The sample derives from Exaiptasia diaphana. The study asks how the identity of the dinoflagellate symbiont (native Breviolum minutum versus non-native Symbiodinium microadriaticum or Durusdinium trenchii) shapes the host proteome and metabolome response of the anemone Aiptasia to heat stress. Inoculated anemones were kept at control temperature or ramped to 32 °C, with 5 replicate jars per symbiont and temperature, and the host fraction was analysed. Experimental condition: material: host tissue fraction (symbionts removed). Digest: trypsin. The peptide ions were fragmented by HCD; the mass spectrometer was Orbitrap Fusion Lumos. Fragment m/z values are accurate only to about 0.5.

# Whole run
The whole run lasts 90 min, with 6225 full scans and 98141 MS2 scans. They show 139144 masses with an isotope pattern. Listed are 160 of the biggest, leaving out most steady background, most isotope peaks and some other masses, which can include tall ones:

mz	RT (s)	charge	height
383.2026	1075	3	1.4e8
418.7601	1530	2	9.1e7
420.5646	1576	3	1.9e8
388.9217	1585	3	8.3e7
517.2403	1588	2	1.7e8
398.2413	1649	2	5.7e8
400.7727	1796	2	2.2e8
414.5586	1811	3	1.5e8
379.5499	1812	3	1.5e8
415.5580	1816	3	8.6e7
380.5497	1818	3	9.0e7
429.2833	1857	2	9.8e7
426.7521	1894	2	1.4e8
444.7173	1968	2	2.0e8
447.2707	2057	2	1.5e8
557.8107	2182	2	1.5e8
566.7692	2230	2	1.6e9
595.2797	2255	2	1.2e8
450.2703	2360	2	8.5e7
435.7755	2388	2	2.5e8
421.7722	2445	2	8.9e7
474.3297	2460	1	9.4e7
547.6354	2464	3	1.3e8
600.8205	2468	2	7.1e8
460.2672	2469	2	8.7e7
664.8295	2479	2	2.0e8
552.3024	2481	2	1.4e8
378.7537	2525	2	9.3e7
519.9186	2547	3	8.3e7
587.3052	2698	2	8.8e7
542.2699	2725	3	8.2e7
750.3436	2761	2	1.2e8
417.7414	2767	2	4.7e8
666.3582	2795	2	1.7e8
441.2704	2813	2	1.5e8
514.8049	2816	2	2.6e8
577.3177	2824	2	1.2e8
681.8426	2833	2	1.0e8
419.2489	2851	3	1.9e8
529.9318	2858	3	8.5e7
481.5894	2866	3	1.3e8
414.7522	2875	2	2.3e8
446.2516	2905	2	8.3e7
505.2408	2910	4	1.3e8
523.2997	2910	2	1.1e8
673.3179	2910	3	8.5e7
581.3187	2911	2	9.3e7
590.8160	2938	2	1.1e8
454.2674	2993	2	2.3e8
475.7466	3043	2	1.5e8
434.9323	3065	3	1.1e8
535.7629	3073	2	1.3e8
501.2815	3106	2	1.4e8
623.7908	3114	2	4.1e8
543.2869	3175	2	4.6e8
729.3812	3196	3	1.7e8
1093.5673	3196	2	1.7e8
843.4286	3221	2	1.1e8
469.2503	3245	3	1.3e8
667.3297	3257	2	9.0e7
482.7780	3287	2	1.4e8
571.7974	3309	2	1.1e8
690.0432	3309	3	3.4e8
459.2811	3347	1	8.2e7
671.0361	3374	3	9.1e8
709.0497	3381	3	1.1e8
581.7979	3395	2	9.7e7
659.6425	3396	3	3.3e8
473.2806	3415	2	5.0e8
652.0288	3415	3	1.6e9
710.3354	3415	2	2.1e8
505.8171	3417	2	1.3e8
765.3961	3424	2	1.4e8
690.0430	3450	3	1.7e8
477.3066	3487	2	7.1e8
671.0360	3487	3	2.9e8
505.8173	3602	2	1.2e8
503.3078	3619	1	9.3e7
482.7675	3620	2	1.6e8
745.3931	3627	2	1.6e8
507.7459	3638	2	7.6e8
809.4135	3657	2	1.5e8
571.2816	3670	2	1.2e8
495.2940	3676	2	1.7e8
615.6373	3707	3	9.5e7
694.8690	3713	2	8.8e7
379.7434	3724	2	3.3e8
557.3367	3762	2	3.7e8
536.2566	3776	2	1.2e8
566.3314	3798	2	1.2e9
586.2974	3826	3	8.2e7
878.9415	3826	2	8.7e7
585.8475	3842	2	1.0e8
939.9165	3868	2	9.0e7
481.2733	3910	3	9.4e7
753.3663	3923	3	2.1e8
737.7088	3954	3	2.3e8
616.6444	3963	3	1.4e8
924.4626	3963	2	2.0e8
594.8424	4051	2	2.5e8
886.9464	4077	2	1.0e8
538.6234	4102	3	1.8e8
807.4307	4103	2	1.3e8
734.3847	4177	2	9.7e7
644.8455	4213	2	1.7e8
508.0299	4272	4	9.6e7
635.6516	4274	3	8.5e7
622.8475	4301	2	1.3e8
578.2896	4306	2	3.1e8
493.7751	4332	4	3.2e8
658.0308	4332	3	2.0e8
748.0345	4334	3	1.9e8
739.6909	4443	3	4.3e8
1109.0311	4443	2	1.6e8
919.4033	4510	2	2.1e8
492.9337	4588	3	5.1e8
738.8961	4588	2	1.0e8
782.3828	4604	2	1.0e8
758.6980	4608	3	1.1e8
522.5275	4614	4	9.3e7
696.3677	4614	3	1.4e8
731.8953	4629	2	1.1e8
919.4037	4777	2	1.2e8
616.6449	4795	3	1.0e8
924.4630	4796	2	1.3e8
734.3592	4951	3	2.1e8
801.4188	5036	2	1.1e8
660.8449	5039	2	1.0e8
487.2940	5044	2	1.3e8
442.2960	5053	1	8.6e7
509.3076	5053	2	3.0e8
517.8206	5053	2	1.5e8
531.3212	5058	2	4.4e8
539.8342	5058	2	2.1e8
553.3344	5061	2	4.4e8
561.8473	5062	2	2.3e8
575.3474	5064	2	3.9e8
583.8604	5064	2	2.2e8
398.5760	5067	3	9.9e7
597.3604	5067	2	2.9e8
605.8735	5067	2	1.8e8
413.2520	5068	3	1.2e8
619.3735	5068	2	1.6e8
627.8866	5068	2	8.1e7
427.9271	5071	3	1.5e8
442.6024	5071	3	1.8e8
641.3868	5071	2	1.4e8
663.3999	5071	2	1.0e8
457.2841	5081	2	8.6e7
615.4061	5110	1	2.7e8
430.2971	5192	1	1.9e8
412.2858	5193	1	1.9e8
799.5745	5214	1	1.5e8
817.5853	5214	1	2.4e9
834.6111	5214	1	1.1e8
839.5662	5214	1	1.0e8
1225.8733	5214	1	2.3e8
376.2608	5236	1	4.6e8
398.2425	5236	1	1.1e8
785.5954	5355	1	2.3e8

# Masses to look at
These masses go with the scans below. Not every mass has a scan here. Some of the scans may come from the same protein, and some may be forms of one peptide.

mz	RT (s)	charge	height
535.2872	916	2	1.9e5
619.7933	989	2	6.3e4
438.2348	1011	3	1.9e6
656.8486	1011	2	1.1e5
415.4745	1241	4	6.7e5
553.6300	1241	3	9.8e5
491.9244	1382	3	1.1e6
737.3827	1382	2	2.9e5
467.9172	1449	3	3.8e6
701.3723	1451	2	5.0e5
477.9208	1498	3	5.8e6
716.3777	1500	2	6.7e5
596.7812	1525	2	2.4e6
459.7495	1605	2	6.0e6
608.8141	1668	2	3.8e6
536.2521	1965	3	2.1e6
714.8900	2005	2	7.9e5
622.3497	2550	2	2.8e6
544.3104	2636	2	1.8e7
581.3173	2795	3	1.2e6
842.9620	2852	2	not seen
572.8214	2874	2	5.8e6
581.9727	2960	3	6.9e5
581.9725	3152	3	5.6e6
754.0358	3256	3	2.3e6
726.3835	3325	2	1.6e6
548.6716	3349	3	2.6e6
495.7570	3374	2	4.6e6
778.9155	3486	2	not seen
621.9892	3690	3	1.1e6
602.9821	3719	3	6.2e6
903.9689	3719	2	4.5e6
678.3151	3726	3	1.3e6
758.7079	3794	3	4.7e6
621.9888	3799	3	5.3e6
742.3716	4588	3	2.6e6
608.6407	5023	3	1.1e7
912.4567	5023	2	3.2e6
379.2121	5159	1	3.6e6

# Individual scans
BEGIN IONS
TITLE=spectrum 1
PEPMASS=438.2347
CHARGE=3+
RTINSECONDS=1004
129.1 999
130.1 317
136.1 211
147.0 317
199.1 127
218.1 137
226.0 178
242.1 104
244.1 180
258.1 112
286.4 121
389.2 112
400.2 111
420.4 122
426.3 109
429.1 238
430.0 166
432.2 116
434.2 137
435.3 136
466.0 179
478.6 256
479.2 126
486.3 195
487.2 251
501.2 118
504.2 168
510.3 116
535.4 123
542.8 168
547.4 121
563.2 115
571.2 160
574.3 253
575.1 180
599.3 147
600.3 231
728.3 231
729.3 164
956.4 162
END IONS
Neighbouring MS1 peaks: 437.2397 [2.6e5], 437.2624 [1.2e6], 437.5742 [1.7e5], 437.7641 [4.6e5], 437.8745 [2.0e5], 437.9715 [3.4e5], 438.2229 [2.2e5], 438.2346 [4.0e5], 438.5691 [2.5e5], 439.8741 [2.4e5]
Peak annotations: 147.0: y1 | 218.1: y2 | 434.2: y4 | 571.2: y5 | 956.4: y9 | 478.6: y9^2 | 535.4: y10^2 | 599.3: y11^2 | 400.2: y11^3 | 244.1: b2 | 501.2: b5 | 129.1: y1-H2O | 226.0: b2-H2O | 426.3: y8-H2O^2 or b4-H2O
Leading candidate: DKISGLQHSEAK
Confidence: confident, 99%
Not ruled out: -
Protein: Rootletin-like coiled-coil domain-containing protein (A0A913X998)

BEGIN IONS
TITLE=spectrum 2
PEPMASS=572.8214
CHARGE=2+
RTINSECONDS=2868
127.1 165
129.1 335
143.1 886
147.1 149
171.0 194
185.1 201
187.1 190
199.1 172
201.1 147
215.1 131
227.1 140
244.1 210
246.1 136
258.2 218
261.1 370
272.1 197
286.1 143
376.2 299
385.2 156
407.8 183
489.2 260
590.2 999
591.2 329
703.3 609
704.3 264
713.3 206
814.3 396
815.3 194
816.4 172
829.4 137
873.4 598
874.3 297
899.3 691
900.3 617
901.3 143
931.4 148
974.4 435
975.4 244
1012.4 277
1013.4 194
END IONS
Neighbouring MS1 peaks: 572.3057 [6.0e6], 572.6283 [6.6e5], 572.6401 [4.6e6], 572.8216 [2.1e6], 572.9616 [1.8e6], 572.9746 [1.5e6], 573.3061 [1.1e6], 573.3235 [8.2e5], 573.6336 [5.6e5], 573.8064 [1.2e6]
Peak annotations: 246.1: y2 | 703.3: y6 | 816.4: y7 | 873.4: y8 | 974.4: y9 | 171.0: b1 | 272.1: b2 | 899.3: b8 | 143.1: a1 | 244.1: a2 | 704.3: y6 isotope | 874.3: y8 isotope | 975.4: y9 isotope
Leading candidate: [Carbamidomethyl]-ITGLESQLAR
Confidence: probable, 85%
Not ruled out: -
Protein: Rootletin-like coiled-coil domain-containing protein (A0A913X998)

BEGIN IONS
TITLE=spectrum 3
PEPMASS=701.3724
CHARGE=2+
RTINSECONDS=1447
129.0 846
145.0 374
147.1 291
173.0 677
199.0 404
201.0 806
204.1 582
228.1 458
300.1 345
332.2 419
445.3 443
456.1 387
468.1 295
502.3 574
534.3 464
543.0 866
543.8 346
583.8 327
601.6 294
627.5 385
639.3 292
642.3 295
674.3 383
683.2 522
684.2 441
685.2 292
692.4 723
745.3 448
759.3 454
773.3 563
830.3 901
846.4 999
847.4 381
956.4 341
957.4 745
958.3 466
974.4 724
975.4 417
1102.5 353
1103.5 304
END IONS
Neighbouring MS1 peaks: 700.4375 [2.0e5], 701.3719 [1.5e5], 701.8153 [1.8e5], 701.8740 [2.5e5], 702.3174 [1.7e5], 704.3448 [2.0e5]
Peak annotations: 147.1: y1 | 204.1: y2 | 332.2: y3 | 445.3: y4 | 674.3: y6 | 745.3: y7 | 846.4: y8 | 974.4: y9 | 1102.5: y10 | 601.6: y11^2 | 201.0: b2 | 300.1: b3 | 957.4: b9 | 129.0: y1-H2O | 639.3: b6-H2O | 173.0: a2 | 692.4: parent-H2O^2 | 847.4: y8 isotope | 958.3: b9 isotope | 975.4: y9 isotope | 1103.5: y10 isotope
Leading candidate: EAVQQTANDLKGK
Confidence: confident, 99%
Not ruled out: -
Protein: Rootletin-like coiled-coil domain-containing protein (A0A913X998)

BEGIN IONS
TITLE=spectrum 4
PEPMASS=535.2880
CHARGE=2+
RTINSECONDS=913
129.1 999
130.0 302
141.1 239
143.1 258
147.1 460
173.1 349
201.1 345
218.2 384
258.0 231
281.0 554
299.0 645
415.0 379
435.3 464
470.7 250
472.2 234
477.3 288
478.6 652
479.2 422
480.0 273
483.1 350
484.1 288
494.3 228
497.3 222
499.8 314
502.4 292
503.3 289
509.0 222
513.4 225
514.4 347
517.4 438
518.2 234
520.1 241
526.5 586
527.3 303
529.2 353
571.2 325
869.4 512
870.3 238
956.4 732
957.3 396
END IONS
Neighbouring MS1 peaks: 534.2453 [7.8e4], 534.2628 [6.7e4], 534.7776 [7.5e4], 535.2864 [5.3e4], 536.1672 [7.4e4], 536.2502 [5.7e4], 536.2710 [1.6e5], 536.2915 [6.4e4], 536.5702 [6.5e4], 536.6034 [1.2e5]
Relative to scan 1, this peptide measures about 243.12 Da lighter. The peaks in common include scan 1's y1, y2, y5, y9 and y9^2. Shifted by that mass: that scan's b5 to 258.0 (b3 here).
Peak annotations: 147.1: y1 | 218.2: y2 | 571.2: y5 | 869.4: y8 | 435.3: y8^2 | 956.4: y9 | 478.6: y9^2 | 201.1: b2 | 258.0: b3 | 129.1: y1-H2O | 173.1: a2 | 526.5: parent-H2O^2 | 870.3: y8 isotope | 957.3: y9 isotope
Leading candidate: ISGLQHSEAK
Confidence: confident, 98%
Not ruled out: -
Protein: Rootletin-like coiled-coil domain-containing protein (A0A913X998)

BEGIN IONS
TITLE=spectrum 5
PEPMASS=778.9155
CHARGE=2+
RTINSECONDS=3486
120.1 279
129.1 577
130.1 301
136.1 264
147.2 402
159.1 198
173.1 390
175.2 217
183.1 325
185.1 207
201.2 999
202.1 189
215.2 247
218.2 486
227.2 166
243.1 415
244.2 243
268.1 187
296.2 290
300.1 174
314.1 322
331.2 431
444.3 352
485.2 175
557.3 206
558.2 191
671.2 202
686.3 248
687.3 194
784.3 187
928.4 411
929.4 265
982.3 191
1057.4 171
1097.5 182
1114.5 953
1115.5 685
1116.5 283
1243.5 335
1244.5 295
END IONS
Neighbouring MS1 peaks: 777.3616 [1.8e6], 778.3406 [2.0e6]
Peak annotations: 147.2: y1 | 218.2: y2 | 331.2: y3 | 444.3: y4 | 557.3: y5 | 686.3: y6 | 928.4: y8 | 1057.4: y9 | 1114.5: y10 | 1243.5: y11 | 201.2: b2 | 314.1: b3 | 129.1: y1-H2O | 1097.5: y10-NH3 | 183.1: b2-H2O | 296.2: b3-H2O | 982.3: b9-H2O | 173.1: a2 | 929.4: y8 isotope | 1115.5: y10 isotope | 1244.5: y11 isotope
Leading candidate: EALEGENQELLLAK
Confidence: confident, 99%
Not ruled out: -
Protein: Rootletin-like coiled-coil domain-containing protein (A0A913X998)

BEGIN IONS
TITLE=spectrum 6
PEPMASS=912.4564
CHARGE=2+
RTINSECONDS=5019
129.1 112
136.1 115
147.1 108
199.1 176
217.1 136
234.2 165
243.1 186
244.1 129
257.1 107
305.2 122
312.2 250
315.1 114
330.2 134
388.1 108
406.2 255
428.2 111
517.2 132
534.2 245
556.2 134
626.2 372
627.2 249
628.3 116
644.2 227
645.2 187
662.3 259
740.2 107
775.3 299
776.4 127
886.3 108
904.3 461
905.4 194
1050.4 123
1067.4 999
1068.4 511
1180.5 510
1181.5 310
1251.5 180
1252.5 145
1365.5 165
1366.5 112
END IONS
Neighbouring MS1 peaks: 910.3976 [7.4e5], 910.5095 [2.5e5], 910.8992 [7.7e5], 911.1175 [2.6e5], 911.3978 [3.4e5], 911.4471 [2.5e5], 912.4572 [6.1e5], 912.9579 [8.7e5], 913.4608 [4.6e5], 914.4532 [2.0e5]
Peak annotations: 147.1: y1 | 234.2: y2 | 305.2: y3 | 406.2: y4 | 534.2: y5 | 662.3: y6 | 775.3: y7 | 904.3: y8 | 1067.4: y9 | 1180.5: y10 | 1251.5: y11 | 1365.5: y12 | 330.2: b3 | 644.2: b6 | 388.1: y4-H2O | 517.2: y5-NH3 | 886.3: y8-H2O | 1050.4: y9-NH3 | 199.1: b2-H2O | 312.2: b3-H2O | 556.2: b5-NH3 | 740.2: b7-NH3 | 217.1: b2 or y2-NH3 | 626.2: b6-H2O or y11^2 | 136.1: Imm-Y | 776.4: y7 isotope | 905.4: y8 isotope | 1068.4: y9 isotope | 1181.5: y10 isotope | 1252.5: y11 isotope | 1366.5: y12 isotope
Leading candidate: ESLENALYELQQTASK
Confidence: confident, 99%
Not ruled out: -
Protein: Rootletin-like coiled-coil domain-containing protein (A0A913X998)

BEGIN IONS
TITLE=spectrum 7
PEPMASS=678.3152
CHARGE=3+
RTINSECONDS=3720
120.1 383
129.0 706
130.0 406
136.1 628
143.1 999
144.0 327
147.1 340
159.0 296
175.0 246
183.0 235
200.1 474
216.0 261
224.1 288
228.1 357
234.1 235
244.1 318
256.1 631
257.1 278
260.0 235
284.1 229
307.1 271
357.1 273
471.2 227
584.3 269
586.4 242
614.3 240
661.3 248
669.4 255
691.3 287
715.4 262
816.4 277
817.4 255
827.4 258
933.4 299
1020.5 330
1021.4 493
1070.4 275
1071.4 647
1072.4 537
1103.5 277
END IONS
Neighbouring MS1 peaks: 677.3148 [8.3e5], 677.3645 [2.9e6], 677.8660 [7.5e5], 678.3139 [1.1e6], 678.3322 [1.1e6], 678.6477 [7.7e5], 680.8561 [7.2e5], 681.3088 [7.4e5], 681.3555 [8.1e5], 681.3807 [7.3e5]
Peak annotations: 147.1: y1 | 260.0: y2 | 691.3: y6 | 933.4: y8 | 228.1: b2 | 357.1: b3 | 471.2: b4 | 584.3: b5 | 129.0: y1-H2O | 200.1: a2
Leading candidate: NLENIIENC[Carbamidomethyl]NQDNSDLK
Confidence: confident, 99%
Not ruled out: -
Protein: Rootletin-like coiled-coil domain-containing protein (A0A913X998)

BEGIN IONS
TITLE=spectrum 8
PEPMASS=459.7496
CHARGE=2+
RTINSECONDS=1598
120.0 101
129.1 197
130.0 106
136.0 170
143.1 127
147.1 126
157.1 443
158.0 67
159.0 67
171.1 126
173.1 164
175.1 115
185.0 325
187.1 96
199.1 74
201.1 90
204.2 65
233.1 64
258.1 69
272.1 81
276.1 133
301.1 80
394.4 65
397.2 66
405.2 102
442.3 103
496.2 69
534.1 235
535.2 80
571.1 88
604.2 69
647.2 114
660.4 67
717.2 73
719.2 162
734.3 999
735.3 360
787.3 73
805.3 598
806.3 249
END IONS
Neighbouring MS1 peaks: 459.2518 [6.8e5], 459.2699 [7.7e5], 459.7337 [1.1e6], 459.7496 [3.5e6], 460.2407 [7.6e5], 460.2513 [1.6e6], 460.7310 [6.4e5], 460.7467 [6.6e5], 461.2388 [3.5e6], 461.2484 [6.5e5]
Peak annotations: 175.1: y1 | 276.1: y2 | 405.2: y3 | 534.1: y4 | 647.2: y5 | 734.3: y6 | 805.3: y7 | 185.0: b2 | 272.1: b3 | 258.1: y2-H2O | 717.2: y6-NH3 | 787.3: y7-H2O | 496.2: b5-H2O | 157.1: a2 | 535.2: y4 isotope | 735.3: y6 isotope | 806.3: y7 isotope
Leading candidate: IASLEETR
Confidence: confident, 99%
Not ruled out: -
Protein: Rootletin-like coiled-coil domain-containing protein (A0A913X998)

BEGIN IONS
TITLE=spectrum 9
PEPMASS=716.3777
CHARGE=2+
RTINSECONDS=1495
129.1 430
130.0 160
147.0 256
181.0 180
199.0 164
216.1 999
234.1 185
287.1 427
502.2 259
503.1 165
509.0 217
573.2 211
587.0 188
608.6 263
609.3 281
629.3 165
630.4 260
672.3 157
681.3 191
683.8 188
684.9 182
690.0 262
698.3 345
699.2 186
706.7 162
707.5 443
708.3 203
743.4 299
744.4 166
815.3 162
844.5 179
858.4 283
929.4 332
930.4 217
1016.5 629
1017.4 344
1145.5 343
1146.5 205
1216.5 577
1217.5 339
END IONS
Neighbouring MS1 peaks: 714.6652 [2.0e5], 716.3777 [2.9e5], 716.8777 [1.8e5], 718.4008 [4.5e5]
Peak annotations: 147.0: y1 | 502.2: y4 | 630.4: y5 | 743.4: y6 | 858.4: y7 | 929.4: y8 | 1016.5: y9 | 509.0: y9^2 | 1145.5: y10 | 573.2: y10^2 | 1216.5: y11 | 609.3: y11^2 | 216.1: b2 | 287.1: b3 | 503.1: b5 | 129.1: y1-H2O | 199.0: b2-NH3 | 707.5: parent-H2O^2 | 708.3: parent-NH3^2 | 744.4: y6 isotope | 1017.4: y9 isotope | 1146.5: y10 isotope | 1217.5: y11 isotope
Leading candidate: SQAESADLKNQIK
Confidence: confident, 99%
Not ruled out: -
Protein: Rootletin-like coiled-coil domain-containing protein (A0A913X998)

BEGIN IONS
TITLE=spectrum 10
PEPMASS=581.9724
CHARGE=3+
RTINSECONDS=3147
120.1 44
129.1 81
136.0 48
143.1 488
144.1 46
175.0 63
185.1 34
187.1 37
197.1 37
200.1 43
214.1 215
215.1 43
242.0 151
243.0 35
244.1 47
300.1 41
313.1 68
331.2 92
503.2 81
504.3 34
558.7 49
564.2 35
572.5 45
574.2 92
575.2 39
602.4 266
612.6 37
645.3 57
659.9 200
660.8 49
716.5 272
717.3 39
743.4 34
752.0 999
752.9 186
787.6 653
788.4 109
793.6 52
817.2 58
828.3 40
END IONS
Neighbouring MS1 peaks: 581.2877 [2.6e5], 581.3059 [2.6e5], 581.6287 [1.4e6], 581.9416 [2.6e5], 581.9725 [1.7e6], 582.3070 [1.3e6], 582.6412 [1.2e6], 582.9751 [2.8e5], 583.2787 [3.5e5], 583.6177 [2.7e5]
Peak annotations: 175.0: y1 | 331.2: y2 | 558.7: y10^2 | 602.4: y11^2 | 659.9: y12^2 | 716.5: y13^2 | 752.0: y14^2 | 787.6: y15^2 | 242.0: b2 | 143.1: a1 | 214.1: a2
Leading candidate: [Carbamidomethyl]-IAALDSSLAQAEADRR
Confidence: probable, 85%
Not ruled out: -
Protein: Rootletin-like coiled-coil domain-containing protein (A0A913X998)

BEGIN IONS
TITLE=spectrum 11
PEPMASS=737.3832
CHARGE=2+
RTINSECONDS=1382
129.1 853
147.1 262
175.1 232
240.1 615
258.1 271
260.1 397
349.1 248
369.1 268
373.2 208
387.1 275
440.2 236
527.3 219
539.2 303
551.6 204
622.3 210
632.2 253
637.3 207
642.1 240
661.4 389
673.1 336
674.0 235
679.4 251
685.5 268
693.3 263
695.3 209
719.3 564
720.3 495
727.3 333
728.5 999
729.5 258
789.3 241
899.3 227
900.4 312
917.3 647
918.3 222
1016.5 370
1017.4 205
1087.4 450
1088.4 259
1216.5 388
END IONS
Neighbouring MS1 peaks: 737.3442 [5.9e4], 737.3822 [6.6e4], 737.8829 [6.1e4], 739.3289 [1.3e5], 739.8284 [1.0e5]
Peak annotations: 147.1: y1 | 260.1: y2 | 661.4: y6 | 789.3: y7 | 917.3: y8 | 1016.5: y9 | 1087.4: y10 | 1216.5: y11 | 673.1: y12^2 | 258.1: b2 | 387.1: b3 | 685.5: b6 | 129.1: y1-H2O | 899.3: y8-H2O | 240.1: b2-H2O | 369.1: b3-H2O | 440.2: b4-H2O | 539.2: b5-H2O | 728.5: parent-H2O^2 | 918.3: y8 isotope | 1017.4: y9 isotope | 1088.4: y10 isotope
Leading candidate: EKEAVQQTANDLK
Confidence: confident, 99%
Not ruled out: -
Protein: Rootletin-like coiled-coil domain-containing protein (A0A913X998)

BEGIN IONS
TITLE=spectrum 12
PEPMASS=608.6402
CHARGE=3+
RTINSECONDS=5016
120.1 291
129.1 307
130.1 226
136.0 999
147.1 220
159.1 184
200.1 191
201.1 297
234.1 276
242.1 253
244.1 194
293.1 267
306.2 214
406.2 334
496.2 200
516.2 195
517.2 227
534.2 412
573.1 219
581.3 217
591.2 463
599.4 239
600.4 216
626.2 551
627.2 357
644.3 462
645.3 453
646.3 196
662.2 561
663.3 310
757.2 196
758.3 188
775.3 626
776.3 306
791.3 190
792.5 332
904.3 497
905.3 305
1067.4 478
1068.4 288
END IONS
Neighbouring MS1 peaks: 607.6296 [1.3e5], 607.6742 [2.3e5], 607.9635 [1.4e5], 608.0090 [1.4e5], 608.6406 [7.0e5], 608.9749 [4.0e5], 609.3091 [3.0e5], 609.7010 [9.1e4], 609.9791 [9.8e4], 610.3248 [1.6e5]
The same neutral mass as scan 6, in a different charge state and at about the same time. Recurring here: scan 6's y1, y2, y4, y5, y6, y7, y8 and y9.
Peak annotations: 147.1: y1 | 234.1: y2 | 406.2: y4 | 534.2: y5 | 662.2: y6 | 775.3: y7 | 904.3: y8 | 1067.4: y9 | 591.2: y10^2 | 573.1: b5 | 644.3: b6 | 757.2: b7 | 129.1: y1-H2O | 517.2: y5-NH3 | 516.2: y5-H2O or b9-H2O^2 | 626.2: y11^2 or b6-H2O | 136.0: Imm-Y | 663.3: y6 isotope | 776.3: y7 isotope | 905.3: y8 isotope | 1068.4: y9 isotope
Leading candidate: ESLENALYELQQTASK
Confidence: confident, 99%
Not ruled out: -
Protein: Rootletin-like coiled-coil domain-containing protein (A0A913X998)

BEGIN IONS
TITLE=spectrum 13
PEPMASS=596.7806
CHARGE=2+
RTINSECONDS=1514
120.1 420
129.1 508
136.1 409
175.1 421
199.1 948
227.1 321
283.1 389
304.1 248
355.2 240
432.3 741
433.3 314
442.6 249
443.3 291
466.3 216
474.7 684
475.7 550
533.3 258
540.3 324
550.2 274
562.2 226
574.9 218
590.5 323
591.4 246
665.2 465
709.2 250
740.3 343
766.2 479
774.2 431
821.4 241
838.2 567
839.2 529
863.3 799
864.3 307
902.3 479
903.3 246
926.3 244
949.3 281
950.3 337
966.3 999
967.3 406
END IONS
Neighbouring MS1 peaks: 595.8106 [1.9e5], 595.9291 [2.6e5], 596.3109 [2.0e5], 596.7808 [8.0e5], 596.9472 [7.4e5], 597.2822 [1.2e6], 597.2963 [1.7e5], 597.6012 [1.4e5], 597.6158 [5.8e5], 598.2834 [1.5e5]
Peak annotations: 175.1: y1 | 304.1: y2 | 562.2: y4 | 709.2: y5 | 838.2: y6 | 966.3: y7 | 540.3: y8^2 | 227.1: b2 | 355.2: b3 | 949.3: y7-NH3 | 466.3: b4-H2O | 199.1: a2 | 967.3: y7 isotope
Leading candidate: LLQEM[Oxidation]EEER
Confidence: confident, 99%
Not ruled out: -
Protein: Rootletin-like coiled-coil domain-containing protein (A0A913X998)

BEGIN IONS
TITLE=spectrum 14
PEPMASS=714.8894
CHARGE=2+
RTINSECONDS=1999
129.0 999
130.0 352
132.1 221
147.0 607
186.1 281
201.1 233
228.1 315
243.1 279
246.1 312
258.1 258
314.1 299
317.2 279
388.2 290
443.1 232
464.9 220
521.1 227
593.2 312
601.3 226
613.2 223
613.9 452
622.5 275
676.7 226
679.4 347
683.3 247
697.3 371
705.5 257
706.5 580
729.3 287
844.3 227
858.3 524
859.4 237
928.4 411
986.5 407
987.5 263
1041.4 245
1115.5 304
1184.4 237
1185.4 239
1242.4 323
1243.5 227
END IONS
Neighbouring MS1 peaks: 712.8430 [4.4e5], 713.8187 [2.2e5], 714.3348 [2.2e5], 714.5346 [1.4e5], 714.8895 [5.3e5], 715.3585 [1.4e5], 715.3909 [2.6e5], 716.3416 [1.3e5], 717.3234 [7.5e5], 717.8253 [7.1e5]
Peak annotations: 147.0: y1 | 246.1: y2 | 317.2: y3 | 388.2: y4 | 729.3: y7 | 858.3: y8 | 986.5: y9 | 1115.5: y10 | 622.5: y11^2 | 679.4: y12^2 | 186.1: b2 | 314.1: b3 | 443.1: b4 | 928.4: b8 | 464.9: b8^2 | 1041.4: b9 | 521.1: b9^2 | 129.0: y1-H2O | 228.1: y2-H2O | 683.3: b6-NH3 | 859.4: y8 isotope | 987.5: y9 isotope
Leading candidate: ANQEKEEVLAAVK
Confidence: confident, 99%
Not ruled out: -
Protein: Rootletin-like coiled-coil domain-containing protein (A0A913X998)

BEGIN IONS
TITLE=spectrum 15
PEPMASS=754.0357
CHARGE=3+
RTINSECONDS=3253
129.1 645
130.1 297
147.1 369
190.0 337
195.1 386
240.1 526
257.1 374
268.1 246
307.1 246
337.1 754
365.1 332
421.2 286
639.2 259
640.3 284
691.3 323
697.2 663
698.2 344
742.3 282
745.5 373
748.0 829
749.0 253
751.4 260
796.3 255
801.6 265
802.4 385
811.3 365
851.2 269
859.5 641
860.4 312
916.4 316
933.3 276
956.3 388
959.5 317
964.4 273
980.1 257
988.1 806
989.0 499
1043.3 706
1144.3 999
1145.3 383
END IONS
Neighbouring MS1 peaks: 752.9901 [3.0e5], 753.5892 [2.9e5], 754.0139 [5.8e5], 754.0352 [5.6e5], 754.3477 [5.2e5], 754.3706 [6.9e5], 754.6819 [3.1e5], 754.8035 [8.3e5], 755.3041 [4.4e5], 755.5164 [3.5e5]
Compared with scan 7, this peptide measures about 227.16 Da heavier. The peaks in common include scan 7's y1, y6 and y8. Shifted by that mass: scan 7's b5 to 811.3 (b7 here).
Peak annotations: 147.1: y1 | 691.3: y6 | 933.3: y8 | 811.3: b7 | 748.0: parent-H2O^3
Leading candidate: VKNLENIIENC[Carbamidomethyl]NQDNSDLK
Confidence: probable, 90%
Not ruled out: -
Protein: Rootletin-like coiled-coil domain-containing protein (A0A913X998)

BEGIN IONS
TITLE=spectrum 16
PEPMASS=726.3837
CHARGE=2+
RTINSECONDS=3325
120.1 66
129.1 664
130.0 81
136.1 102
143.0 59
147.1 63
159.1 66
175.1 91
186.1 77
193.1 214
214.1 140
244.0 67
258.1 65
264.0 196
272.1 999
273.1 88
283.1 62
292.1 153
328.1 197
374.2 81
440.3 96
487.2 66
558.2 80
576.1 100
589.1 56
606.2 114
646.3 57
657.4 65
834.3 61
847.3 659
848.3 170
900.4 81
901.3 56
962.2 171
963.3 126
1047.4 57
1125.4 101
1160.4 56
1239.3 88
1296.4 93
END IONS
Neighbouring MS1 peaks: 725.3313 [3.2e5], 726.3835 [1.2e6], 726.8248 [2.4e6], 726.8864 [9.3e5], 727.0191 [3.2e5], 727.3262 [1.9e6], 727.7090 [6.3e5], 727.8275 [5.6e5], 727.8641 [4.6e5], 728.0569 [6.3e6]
Peak annotations: 147.1: y1 | 374.2: y3 | 487.2: y4 | 558.2: y5 | 657.4: y6 | 900.4: y8 | 1047.4: y9 | 292.1: b2 | 129.1: y1-H2O | 258.1: y2-NH3 | 193.1: a1 | 264.0: a2 | 136.1: Imm-Y | 901.3: y8 isotope
Leading candidate: [Carbamidomethyl]-YALM[Oxidation]NEVAIVQK
Confidence: likely, 65%
Not ruled out: -
Protein: Rootletin-like coiled-coil domain-containing protein (A0A913X998), if the peptide is right

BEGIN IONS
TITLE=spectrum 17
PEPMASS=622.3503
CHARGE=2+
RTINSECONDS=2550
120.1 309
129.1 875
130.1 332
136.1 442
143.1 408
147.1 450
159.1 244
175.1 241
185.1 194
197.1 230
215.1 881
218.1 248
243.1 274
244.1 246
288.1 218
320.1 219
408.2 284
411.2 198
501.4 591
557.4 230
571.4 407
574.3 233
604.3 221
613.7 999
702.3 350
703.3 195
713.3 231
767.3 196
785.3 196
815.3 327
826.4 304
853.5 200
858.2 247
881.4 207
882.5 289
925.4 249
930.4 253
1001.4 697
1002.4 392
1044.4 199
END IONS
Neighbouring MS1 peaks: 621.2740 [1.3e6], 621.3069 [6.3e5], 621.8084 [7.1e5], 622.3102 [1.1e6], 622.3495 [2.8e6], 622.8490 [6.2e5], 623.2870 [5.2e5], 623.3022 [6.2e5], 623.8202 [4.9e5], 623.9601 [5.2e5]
Peak annotations: 147.1: y1 | 218.1: y2 | 574.3: y5 | 702.3: y6 | 815.3: y7 | 408.2: y7^2 | 930.4: y8 | 1001.4: y9 | 501.4: y9^2 | 243.1: b2 | 785.3: b7 | 129.1: y1-H2O | 411.2: b4-H2O | 767.3: b7-H2O | 215.1: a2 | 613.7: parent-H2O^2 | 703.3: y6 isotope | 1002.4: y9 isotope
Leading candidate: EIADLKDQLAK
Confidence: confident, 99%
Not ruled out: -
Protein: Rootletin-like coiled-coil domain-containing protein (A0A913X998)

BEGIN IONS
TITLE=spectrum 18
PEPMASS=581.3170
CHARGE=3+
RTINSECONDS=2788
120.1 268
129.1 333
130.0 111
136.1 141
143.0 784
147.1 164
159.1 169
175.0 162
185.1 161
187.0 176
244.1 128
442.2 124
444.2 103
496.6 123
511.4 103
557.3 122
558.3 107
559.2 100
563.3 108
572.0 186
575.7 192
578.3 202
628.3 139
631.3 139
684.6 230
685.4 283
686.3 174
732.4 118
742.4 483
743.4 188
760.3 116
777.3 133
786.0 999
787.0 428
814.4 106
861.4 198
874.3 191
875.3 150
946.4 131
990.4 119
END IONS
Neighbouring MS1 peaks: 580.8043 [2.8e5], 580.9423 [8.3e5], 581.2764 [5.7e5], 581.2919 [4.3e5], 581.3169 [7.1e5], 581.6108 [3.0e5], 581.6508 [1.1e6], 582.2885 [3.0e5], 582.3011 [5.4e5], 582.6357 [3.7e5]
Peak annotations: 147.1: y1 | 444.2: y4 | 557.3: y5 | 628.3: b5 | 685.4: b6 | 129.1: y1-H2O | 814.4: b7 or y7
Leading candidate: KE[Carbamidomethyl]ALEGENQELLLAK
Confidence: unlikely, 30%
Not ruled out: KEALE[Carbamidomethyl]GENQELLLAK (unlikely, 30%); [Carbamidomethyl]-KEALEGENQELLLAK (unlikely, 25%)
Protein: Rootletin-like coiled-coil domain-containing protein (A0A913X998), if the peptide is right

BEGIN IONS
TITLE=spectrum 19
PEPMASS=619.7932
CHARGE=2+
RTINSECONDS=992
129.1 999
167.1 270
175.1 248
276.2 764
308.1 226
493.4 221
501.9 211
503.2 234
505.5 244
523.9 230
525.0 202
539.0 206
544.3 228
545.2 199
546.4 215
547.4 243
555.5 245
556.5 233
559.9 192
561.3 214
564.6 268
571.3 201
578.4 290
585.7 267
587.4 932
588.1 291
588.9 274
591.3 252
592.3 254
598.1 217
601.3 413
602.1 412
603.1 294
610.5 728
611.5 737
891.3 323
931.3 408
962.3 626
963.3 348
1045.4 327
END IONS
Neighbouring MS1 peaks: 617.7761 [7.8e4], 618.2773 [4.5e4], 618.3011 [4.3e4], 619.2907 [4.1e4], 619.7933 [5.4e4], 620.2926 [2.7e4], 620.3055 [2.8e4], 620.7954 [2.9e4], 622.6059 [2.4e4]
Peak annotations: 175.1: y1 | 891.3: y7 | 962.3: y8 | 555.5: y9^2 | 503.2: y4-NH3 | 546.4: y9-H2O^2 | 571.3: b5-H2O | 1045.4: b9-H2O | 276.2: y2 or b2 | 610.5: parent-H2O^2 | 963.3: y8 isotope
Leading candidate: KM[Oxidation]AELEEDTR picked at isotope +1
Confidence: confident, 99%
Not ruled out: -
Protein: Rootletin-like coiled-coil domain-containing protein (A0A913X998)

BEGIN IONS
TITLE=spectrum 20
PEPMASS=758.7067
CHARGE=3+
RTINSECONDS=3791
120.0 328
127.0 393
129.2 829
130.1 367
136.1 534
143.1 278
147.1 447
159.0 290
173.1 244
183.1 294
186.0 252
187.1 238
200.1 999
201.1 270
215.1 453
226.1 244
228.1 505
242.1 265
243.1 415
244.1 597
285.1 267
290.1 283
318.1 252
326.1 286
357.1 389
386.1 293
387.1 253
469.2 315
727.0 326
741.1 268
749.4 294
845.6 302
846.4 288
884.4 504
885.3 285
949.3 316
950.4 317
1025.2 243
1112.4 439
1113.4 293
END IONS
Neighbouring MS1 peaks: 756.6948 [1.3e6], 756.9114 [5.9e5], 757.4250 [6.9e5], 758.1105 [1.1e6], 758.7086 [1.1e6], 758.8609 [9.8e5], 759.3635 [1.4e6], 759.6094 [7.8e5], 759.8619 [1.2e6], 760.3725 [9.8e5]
Against scan 7, the neutral mass is about 241.17 Da heavier. The peaks in common include that scan's b2, b3 and y1.
Peak annotations: 147.1: y1 | 228.1: b2 | 357.1: b3 | 129.2: y1-H2O | 242.1: y2-H2O | 200.1: a2
Leading candidate: NLENIIENC[Carbamidomethyl]NQDNSDLKLK
Confidence: possible, 60%
Not ruled out: -
Protein: Rootletin-like coiled-coil domain-containing protein (A0A913X998), if the peptide is right

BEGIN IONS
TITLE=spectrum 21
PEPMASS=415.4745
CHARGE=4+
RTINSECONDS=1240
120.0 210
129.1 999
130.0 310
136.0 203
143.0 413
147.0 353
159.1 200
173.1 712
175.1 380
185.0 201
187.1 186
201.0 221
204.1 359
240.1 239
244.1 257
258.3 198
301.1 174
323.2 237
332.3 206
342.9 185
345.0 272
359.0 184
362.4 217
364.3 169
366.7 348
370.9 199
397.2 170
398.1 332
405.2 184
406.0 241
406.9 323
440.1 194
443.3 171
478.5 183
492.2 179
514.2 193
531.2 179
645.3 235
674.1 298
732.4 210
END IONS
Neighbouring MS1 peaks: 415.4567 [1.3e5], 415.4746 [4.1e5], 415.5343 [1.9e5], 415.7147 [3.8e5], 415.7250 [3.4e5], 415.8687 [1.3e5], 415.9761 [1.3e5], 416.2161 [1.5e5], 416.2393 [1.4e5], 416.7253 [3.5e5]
Compared with scan 3, the neutral mass is about 257.14 Da heavier. Recurring here: that scan's y1, y2 and y3.
Peak annotations: 147.0: y1 | 204.1: y2 | 332.3: y3 | 258.3: b2 | 406.9: b7^2 | 129.1: y1-H2O | 187.1: y2-NH3 | 240.1: b2-H2O | 440.1: b4-H2O | 398.1: b7-H2O^2
Leading candidate: EKEAVQQTANDLKGK
Confidence: confident, 99%
Not ruled out: -
Protein: Rootletin-like coiled-coil domain-containing protein (A0A913X998)

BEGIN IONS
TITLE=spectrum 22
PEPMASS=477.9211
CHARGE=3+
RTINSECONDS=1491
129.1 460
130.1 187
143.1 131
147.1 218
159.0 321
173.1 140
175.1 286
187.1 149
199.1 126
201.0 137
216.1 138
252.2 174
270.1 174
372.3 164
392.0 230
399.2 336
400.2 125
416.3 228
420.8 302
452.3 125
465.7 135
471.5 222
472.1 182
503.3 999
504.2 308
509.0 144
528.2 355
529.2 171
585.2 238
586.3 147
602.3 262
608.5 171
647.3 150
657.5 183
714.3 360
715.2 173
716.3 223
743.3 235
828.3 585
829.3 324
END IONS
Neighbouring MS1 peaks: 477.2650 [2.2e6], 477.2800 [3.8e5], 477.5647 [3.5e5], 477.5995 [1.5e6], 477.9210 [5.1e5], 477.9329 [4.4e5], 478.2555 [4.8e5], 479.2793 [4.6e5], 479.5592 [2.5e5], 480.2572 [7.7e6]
Same neutral mass as scan 9, in a different charge state and at about the same time. Shared peaks include that scan's b2, b5, y1, y6 and y9^2.
Peak annotations: 147.1: y1 | 743.3: y6 | 372.3: y6^2 | 509.0: y9^2 | 216.1: b2 | 416.3: b4 | 503.3: b5 | 129.1: y1-H2O | 199.1: b2-NH3 | 270.1: b3-NH3 | 399.2: b4-NH3 | 465.7: b9^2 or y8^2 | 472.1: parent-H2O^3 | 400.2: b4-NH3 isotope | 504.2: b5 isotope
Leading candidate: SQAESADLKNQIK
Confidence: confident, 99%
Not ruled out: -
Protein: Rootletin-like coiled-coil domain-containing protein (A0A913X998)

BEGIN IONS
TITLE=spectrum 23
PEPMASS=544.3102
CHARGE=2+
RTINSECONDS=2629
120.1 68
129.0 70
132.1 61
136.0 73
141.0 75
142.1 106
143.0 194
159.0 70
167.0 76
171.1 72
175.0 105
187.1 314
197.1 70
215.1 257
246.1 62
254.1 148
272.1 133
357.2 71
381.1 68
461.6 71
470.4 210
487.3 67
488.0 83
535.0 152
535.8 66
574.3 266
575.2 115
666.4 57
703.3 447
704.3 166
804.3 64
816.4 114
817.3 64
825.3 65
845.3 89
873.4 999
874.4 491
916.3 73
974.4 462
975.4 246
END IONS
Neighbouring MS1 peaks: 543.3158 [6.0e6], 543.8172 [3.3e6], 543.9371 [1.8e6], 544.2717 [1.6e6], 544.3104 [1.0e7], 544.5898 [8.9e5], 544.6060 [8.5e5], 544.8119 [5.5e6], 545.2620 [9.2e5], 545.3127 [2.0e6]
Compared with scan 2, the neutral mass is about 57.02 Da lighter. Shared peaks include scan 2's y2, y6, y7, y8 and y9. Shifted by that mass: scan 2's b2 to 215.1.
Peak annotations: 175.0: y1 | 246.1: y2 | 487.3: y4 | 574.3: y5 | 703.3: y6 | 816.4: y7 | 873.4: y8 | 974.4: y9 | 488.0: y9^2 | 215.1: b2 | 272.1: b3 | 197.1: b2-H2O | 254.1: b3-H2O | 825.3: b8-NH3 | 187.1: a2 | 357.2: a4 | 535.0: parent-H2O^2 | 575.2: y5 isotope | 704.3: y6 isotope | 817.3: y7 isotope | 874.4: y8 isotope | 975.4: y9 isotope
Leading candidate: ITGLESQLAR
Confidence: confident, 99%
Not ruled out: -
Protein: Rootletin-like coiled-coil domain-containing protein (A0A913X998)

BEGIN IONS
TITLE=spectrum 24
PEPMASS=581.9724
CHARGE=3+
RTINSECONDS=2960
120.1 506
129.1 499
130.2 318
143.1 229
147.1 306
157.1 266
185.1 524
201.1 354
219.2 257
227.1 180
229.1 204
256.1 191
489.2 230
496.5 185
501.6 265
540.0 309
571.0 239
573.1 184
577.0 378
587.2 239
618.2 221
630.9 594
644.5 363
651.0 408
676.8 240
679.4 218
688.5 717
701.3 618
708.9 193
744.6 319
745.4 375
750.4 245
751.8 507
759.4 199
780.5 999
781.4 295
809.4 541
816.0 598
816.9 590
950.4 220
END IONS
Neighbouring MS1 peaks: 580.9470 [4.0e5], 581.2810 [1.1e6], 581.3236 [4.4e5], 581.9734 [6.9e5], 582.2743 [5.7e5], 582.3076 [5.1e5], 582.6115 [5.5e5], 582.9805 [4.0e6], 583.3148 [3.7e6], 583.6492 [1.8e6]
Peak annotations: 587.2: y10^2 | 630.9: y11^2 | 688.5: y12^2 | 744.6: y13^2 | 780.5: y14^2 | 816.0: y15^2 | 185.1: b2 | 256.1: b3 | 679.4: y12-H2O^2 | 157.1: a2 or y1-H2O
Leading candidate: IAALDSSLAQAE[Carbamidomethyl]ADRR
Confidence: unlikely, 20%
Not ruled out: IAALDSSLAQAEAD[Carbamidomethyl]RR (unlikely, 15%)
Protein: Rootletin-like coiled-coil domain-containing protein (A0A913X998), if the peptide is right

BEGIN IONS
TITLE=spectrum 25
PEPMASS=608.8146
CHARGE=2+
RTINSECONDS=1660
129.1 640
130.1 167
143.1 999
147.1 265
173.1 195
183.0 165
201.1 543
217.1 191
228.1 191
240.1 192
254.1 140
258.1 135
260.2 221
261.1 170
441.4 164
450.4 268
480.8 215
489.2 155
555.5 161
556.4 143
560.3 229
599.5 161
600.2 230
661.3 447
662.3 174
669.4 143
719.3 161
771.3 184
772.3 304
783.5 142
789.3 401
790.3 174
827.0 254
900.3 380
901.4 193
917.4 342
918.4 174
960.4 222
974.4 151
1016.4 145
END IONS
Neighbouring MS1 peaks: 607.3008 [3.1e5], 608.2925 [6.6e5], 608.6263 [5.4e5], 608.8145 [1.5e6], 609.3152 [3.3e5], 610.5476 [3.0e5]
Relative to scan 3, the neutral mass is about 185.12 Da lighter. The peaks in common include that scan's b2 and y1. Moved by the same mass: scan 3's y4 to 260.2 (y2 here), y6 to 489.2 (y4 here), y7 to 560.3 (y5 here), y8 to 661.3 (y6 here), y9 to 789.3 (y7 here).
Peak annotations: 147.1: y1 | 260.2: y2 | 489.2: y4 | 560.3: y5 | 661.3: y6 | 789.3: y7 | 917.4: y8 | 1016.4: y9 | 201.1: b2 | 129.1: y1-H2O | 450.4: y8-H2O^2 | 183.0: b2-H2O | 173.1: a2 | 662.3: y6 isotope | 790.3: y7 isotope | 918.4: y8 isotope
Leading candidate: EAVQQTANDLK
Confidence: confident, 99%
Not ruled out: -
Protein: Rootletin-like coiled-coil domain-containing protein (A0A913X998)

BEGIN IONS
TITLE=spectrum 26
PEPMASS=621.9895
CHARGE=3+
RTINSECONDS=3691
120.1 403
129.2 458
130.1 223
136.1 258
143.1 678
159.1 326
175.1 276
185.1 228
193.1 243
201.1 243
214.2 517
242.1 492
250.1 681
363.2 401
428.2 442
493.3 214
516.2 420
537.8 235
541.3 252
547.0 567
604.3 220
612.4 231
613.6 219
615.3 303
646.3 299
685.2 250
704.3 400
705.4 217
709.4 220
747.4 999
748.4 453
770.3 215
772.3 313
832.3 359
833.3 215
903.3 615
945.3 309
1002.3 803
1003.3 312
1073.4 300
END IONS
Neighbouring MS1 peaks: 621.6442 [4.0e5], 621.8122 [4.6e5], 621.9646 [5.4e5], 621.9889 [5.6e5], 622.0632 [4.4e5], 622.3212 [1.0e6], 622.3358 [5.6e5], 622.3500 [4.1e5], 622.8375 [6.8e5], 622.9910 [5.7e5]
Peak annotations: 175.1: y1 | 704.3: y5 | 832.3: y6 | 945.3: y7 | 547.0: y8^2 | 201.1: b2 | 772.3: b8 | 537.8: y8-H2O^2 | 705.4: y5 isotope | 833.3: y6 isotope
Leading candidate: LSSAQTALM[Oxidation]LQEE[Carbamidomethyl]TIR
Confidence: unlikely, 20%
Not ruled out: LSSAQTALM[Oxidation]LQE[Carbamidomethyl]ETIR (unlikely, 20%)
Protein: Rootletin-like coiled-coil domain-containing protein (A0A913X998), if the peptide is right

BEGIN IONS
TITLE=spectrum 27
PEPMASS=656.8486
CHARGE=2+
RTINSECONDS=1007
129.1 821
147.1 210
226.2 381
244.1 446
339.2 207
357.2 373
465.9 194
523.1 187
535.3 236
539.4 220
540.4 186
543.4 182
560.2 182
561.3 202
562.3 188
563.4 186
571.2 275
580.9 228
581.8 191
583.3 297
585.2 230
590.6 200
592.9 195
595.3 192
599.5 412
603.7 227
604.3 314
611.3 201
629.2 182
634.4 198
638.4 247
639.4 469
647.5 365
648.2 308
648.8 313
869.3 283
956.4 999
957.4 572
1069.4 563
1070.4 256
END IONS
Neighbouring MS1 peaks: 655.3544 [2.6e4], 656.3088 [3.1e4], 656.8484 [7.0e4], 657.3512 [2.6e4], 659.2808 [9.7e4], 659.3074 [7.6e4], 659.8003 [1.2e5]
Same neutral mass as scan 1, in a different charge state and at about the same time. The peaks in common include scan 1's b2, y1, y5, y9, y10^2 and y11^2.
Peak annotations: 147.1: y1 | 571.2: y5 | 869.3: y8 | 956.4: y9 | 1069.4: y10 | 535.3: y10^2 | 599.5: y11^2 | 244.1: b2 | 357.2: b3 | 129.1: y1-H2O | 226.2: b2-H2O | 339.2: b3-H2O | 647.5: parent-H2O^2 | 648.8: parent-NH3^2 | 957.4: y9 isotope | 1070.4: y10 isotope
Leading candidate: DKISGLQHSEAK
Confidence: confident, 99%
Not ruled out: -
Protein: Rootletin-like coiled-coil domain-containing protein (A0A913X998)

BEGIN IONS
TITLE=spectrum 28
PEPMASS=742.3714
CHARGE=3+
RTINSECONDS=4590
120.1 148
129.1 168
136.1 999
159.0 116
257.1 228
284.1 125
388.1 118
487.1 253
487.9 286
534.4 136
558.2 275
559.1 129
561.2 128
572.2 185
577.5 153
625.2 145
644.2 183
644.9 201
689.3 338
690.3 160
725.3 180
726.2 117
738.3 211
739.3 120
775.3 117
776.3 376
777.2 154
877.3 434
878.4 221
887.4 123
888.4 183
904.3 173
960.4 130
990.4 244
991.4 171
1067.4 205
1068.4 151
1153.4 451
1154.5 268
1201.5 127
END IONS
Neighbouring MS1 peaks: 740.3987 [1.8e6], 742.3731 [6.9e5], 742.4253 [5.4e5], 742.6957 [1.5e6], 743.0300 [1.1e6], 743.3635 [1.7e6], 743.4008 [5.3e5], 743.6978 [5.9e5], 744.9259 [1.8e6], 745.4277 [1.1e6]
Peak annotations: 775.3: y7 | 904.3: y8 | 1067.4: y9 | 776.3: y13^2 | 561.2: b5 | 487.9: b8^2 | 129.1: y1-H2O | 887.4: y8-NH3 | 534.4: y5 or y9^2 | 136.1: Imm-Y | 1068.4: y9 isotope
Leading candidate: SEKESLE[Carbamidomethyl]NALYELQQTASK
Confidence: unlikely, 25%
Not ruled out: -
Protein: Rootletin-like coiled-coil domain-containing protein (A0A913X998), if the peptide is right

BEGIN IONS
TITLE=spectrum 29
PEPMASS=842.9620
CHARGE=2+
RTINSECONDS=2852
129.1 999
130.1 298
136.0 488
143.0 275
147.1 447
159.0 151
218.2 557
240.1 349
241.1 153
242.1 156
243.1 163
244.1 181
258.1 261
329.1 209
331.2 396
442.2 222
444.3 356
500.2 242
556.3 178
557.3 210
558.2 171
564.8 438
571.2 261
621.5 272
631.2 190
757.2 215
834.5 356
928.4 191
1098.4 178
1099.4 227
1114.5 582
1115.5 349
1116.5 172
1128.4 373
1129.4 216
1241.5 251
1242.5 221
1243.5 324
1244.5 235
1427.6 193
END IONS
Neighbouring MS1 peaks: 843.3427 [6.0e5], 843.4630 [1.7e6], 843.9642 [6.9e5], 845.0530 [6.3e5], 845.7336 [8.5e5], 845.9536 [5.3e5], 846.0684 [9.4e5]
Against scan 5, this peptide measures about 128.09 Da heavier. Shared peaks include scan 5's y1, y2, y3, y4, y5, y8, y10 and y11. Moved by the same mass: scan 5's b2 to 329.1 (b3 here), b3 to 442.2 (b4 here).
Peak annotations: 147.1: y1 | 218.2: y2 | 331.2: y3 | 444.3: y4 | 557.3: y5 | 928.4: y8 | 1114.5: y10 | 1243.5: y11 | 1427.6: y13 | 258.1: b2 | 329.1: b3 | 442.2: b4 | 571.2: b5 | 757.2: b7 | 500.2: b9^2 | 1128.4: b10 | 564.8: b10^2 | 1241.5: b11 | 129.1: y1-H2O | 240.1: b2-H2O | 1115.5: y10 isotope | 1129.4: b10 isotope | 1242.5: b11 isotope | 1244.5: y11 isotope
Leading candidate: KEALEGENQELLLAK
Confidence: confident, 99%
Not ruled out: -
Protein: Rootletin-like coiled-coil domain-containing protein (A0A913X998)

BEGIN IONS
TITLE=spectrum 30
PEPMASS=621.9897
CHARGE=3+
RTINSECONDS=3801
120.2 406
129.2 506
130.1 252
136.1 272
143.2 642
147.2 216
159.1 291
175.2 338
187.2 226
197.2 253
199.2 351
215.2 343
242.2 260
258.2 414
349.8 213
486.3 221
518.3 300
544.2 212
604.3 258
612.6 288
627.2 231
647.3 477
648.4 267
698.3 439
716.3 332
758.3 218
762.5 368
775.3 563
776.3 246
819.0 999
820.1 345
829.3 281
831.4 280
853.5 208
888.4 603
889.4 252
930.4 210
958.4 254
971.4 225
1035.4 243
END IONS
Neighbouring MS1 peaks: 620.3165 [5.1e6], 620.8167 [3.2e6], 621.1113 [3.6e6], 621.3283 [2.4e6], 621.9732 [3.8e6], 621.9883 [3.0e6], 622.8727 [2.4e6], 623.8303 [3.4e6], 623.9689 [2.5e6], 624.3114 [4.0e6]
Peak annotations: 175.2: y1 | 647.3: y5 | 775.3: y6 | 888.4: y7 | 1035.4: y8 | 258.2: b2 | 544.2: b5 | 716.3: b7 | 829.3: b8 | 758.3: y6-NH3 | 627.2: b6-H2O | 698.3: b7-H2O | 958.4: b9-H2O | 143.2: a1 | 518.3: y4 or y8^2 | 648.4: y5 isotope | 776.3: y6 isotope | 889.4: y7 isotope
Leading candidate: [Carbamidomethyl]-LSSAQTALM[Oxidation]LQEETIR
Confidence: possible, 60%
Not ruled out: -
Protein: Rootletin-like coiled-coil domain-containing protein (A0A913X998), if the peptide is right

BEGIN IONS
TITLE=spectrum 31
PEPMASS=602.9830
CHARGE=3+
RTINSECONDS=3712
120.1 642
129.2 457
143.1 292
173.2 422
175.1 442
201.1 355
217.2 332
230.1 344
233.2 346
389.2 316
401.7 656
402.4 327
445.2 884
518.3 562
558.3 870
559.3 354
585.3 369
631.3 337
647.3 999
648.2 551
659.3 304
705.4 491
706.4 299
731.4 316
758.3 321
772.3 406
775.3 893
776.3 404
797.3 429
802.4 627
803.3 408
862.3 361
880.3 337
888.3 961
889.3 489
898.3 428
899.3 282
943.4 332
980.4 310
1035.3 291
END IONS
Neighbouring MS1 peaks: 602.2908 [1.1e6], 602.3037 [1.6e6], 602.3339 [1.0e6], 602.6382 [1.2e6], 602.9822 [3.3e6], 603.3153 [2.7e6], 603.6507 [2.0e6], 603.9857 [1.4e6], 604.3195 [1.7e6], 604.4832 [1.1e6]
Peak annotations: 175.1: y1 | 389.2: y3 | 518.3: y4 | 647.3: y5 | 775.3: y6 | 888.3: y7 | 1035.3: y8 | 201.1: b2 | 659.3: b7 | 772.3: b8 | 173.2: a2 | 648.2: y5 isotope | 776.3: y6 isotope | 889.3: y7 isotope
Leading candidate: LSSAQTALM[Oxidation]LQEETIR
Confidence: confident, 99%
Not ruled out: -
Protein: Rootletin-like coiled-coil domain-containing protein (A0A913X998)

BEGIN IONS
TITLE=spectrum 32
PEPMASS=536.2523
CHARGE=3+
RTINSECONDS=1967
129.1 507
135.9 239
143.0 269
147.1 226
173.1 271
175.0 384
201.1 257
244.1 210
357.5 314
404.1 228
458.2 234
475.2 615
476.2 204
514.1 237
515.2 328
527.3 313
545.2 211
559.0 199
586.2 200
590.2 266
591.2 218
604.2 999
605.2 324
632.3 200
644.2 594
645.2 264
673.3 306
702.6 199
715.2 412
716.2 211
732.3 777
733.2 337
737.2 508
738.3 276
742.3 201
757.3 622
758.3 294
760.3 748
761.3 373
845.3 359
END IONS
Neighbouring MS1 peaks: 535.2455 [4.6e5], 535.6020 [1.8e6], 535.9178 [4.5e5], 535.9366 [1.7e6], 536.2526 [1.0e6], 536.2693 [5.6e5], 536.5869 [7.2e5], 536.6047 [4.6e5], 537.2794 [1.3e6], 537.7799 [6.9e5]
Peak annotations: 147.1: y1 | 590.2: y5 | 737.2: y6 | 604.2: y10^2 | 201.1: b3^2 | 644.2: b5 | 757.3: b6 | 545.2: b9^2 | 645.2: b5 isotope | 738.3: y6 isotope | 758.3: b6 isotope
Leading candidate: ERDDQLLM[Oxidation]AENEK
Confidence: confident, 99%
Not ruled out: -
Protein: Rootletin-like coiled-coil domain-containing protein (A0A913X998)

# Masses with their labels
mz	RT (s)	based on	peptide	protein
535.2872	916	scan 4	ISGLQHSEAK	Rootletin-like coiled-coil domain-containing protein (A0A913X998)
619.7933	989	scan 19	KM[Oxidation]AELEEDTR picked at isotope +1	Rootletin-like coiled-coil domain-containing protein (A0A913X998)
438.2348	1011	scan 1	DKISGLQHSEAK	Rootletin-like coiled-coil domain-containing protein (A0A913X998)
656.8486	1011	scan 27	DKISGLQHSEAK	Rootletin-like coiled-coil domain-containing protein (A0A913X998)
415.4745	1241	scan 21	EKEAVQQTANDLKGK	Rootletin-like coiled-coil domain-containing protein (A0A913X998)
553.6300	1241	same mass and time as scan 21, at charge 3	EKEAVQQTANDLKGK	Rootletin-like coiled-coil domain-containing protein (A0A913X998)
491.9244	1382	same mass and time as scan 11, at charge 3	EKEAVQQTANDLK	Rootletin-like coiled-coil domain-containing protein (A0A913X998)
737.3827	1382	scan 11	EKEAVQQTANDLK	Rootletin-like coiled-coil domain-containing protein (A0A913X998)
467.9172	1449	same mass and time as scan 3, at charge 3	EAVQQTANDLKGK	Rootletin-like coiled-coil domain-containing protein (A0A913X998)
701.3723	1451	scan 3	EAVQQTANDLKGK	Rootletin-like coiled-coil domain-containing protein (A0A913X998)
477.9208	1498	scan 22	SQAESADLKNQIK	Rootletin-like coiled-coil domain-containing protein (A0A913X998)
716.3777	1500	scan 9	SQAESADLKNQIK	Rootletin-like coiled-coil domain-containing protein (A0A913X998)
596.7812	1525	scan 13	LLQEM[Oxidation]EEER	Rootletin-like coiled-coil domain-containing protein (A0A913X998)
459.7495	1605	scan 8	IASLEETR	Rootletin-like coiled-coil domain-containing protein (A0A913X998)
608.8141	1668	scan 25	EAVQQTANDLK	Rootletin-like coiled-coil domain-containing protein (A0A913X998)
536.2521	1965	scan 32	ERDDQLLM[Oxidation]AENEK	Rootletin-like coiled-coil domain-containing protein (A0A913X998)
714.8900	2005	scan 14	ANQEKEEVLAAVK	Rootletin-like coiled-coil domain-containing protein (A0A913X998)
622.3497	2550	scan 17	EIADLKDQLAK	Rootletin-like coiled-coil domain-containing protein (A0A913X998)
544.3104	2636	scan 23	ITGLESQLAR	Rootletin-like coiled-coil domain-containing protein (A0A913X998)
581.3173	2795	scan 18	KE[Carbamidomethyl]ALEGENQELLLAK (only a guess)	Rootletin-like coiled-coil domain-containing protein (A0A913X998), if the peptide is right
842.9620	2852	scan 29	KEALEGENQELLLAK	Rootletin-like coiled-coil domain-containing protein (A0A913X998)
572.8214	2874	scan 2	[Carbamidomethyl]-ITGLESQLAR	Rootletin-like coiled-coil domain-containing protein (A0A913X998)
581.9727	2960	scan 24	IAALDSSLAQAE[Carbamidomethyl]ADRR (only a guess)	Rootletin-like coiled-coil domain-containing protein (A0A913X998), if the peptide is right
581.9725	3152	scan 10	[Carbamidomethyl]-IAALDSSLAQAEADRR	Rootletin-like coiled-coil domain-containing protein (A0A913X998)
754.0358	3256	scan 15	VKNLENIIENC[Carbamidomethyl]NQDNSDLK	Rootletin-like coiled-coil domain-containing protein (A0A913X998)
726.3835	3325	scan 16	[Carbamidomethyl]-YALM[Oxidation]NEVAIVQK (uncertain)	Rootletin-like coiled-coil domain-containing protein (A0A913X998), if the peptide is right
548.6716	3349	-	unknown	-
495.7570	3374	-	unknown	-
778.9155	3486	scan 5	EALEGENQELLLAK	Rootletin-like coiled-coil domain-containing protein (A0A913X998)
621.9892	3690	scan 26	LSSAQTALM[Oxidation]LQEE[Carbamidomethyl]TIR (only a guess)	Rootletin-like coiled-coil domain-containing protein (A0A913X998), if the peptide is right
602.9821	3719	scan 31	LSSAQTALM[Oxidation]LQEETIR	Rootletin-like coiled-coil domain-containing protein (A0A913X998)
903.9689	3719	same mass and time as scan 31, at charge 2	LSSAQTALM[Oxidation]LQEETIR	Rootletin-like coiled-coil domain-containing protein (A0A913X998)
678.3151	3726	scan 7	NLENIIENC[Carbamidomethyl]NQDNSDLK	Rootletin-like coiled-coil domain-containing protein (A0A913X998)
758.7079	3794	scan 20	NLENIIENC[Carbamidomethyl]NQDNSDLKLK (uncertain)	Rootletin-like coiled-coil domain-containing protein (A0A913X998), if the peptide is right
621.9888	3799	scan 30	[Carbamidomethyl]-LSSAQTALM[Oxidation]LQEETIR (uncertain)	Rootletin-like coiled-coil domain-containing protein (A0A913X998), if the peptide is right
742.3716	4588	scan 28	SEKESLE[Carbamidomethyl]NALYELQQTASK (only a guess)	Rootletin-like coiled-coil domain-containing protein (A0A913X998), if the peptide is right
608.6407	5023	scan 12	ESLENALYELQQTASK	Rootletin-like coiled-coil domain-containing protein (A0A913X998)
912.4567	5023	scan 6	ESLENALYELQQTASK	Rootletin-like coiled-coil domain-containing protein (A0A913X998)
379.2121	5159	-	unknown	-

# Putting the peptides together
- Scans 1, 2, 3, 4, 5, 6, 7, 8, 9, 10, 11, 12, 13, 14, 15, 17, 19, 21, 22, 23, 25, 27, 29, 31 and 32: 21 peptides of Rootletin-like coiled-coil domain-containing protein (A0A913X998). These scans cover residues 948-963, 968-982, 1050-1062, 1089-1101, 1172-1184, 1252-1266, 1288-1295, 1343-1353, 1392-1401, 1425-1443, 1453-1462, 1592-1600, 1628-1643, 1656-1671 and 1675-1686 of its 2159 residues. Scans 16, 18, 20, 24, 26, 28 and 30 may belong here too.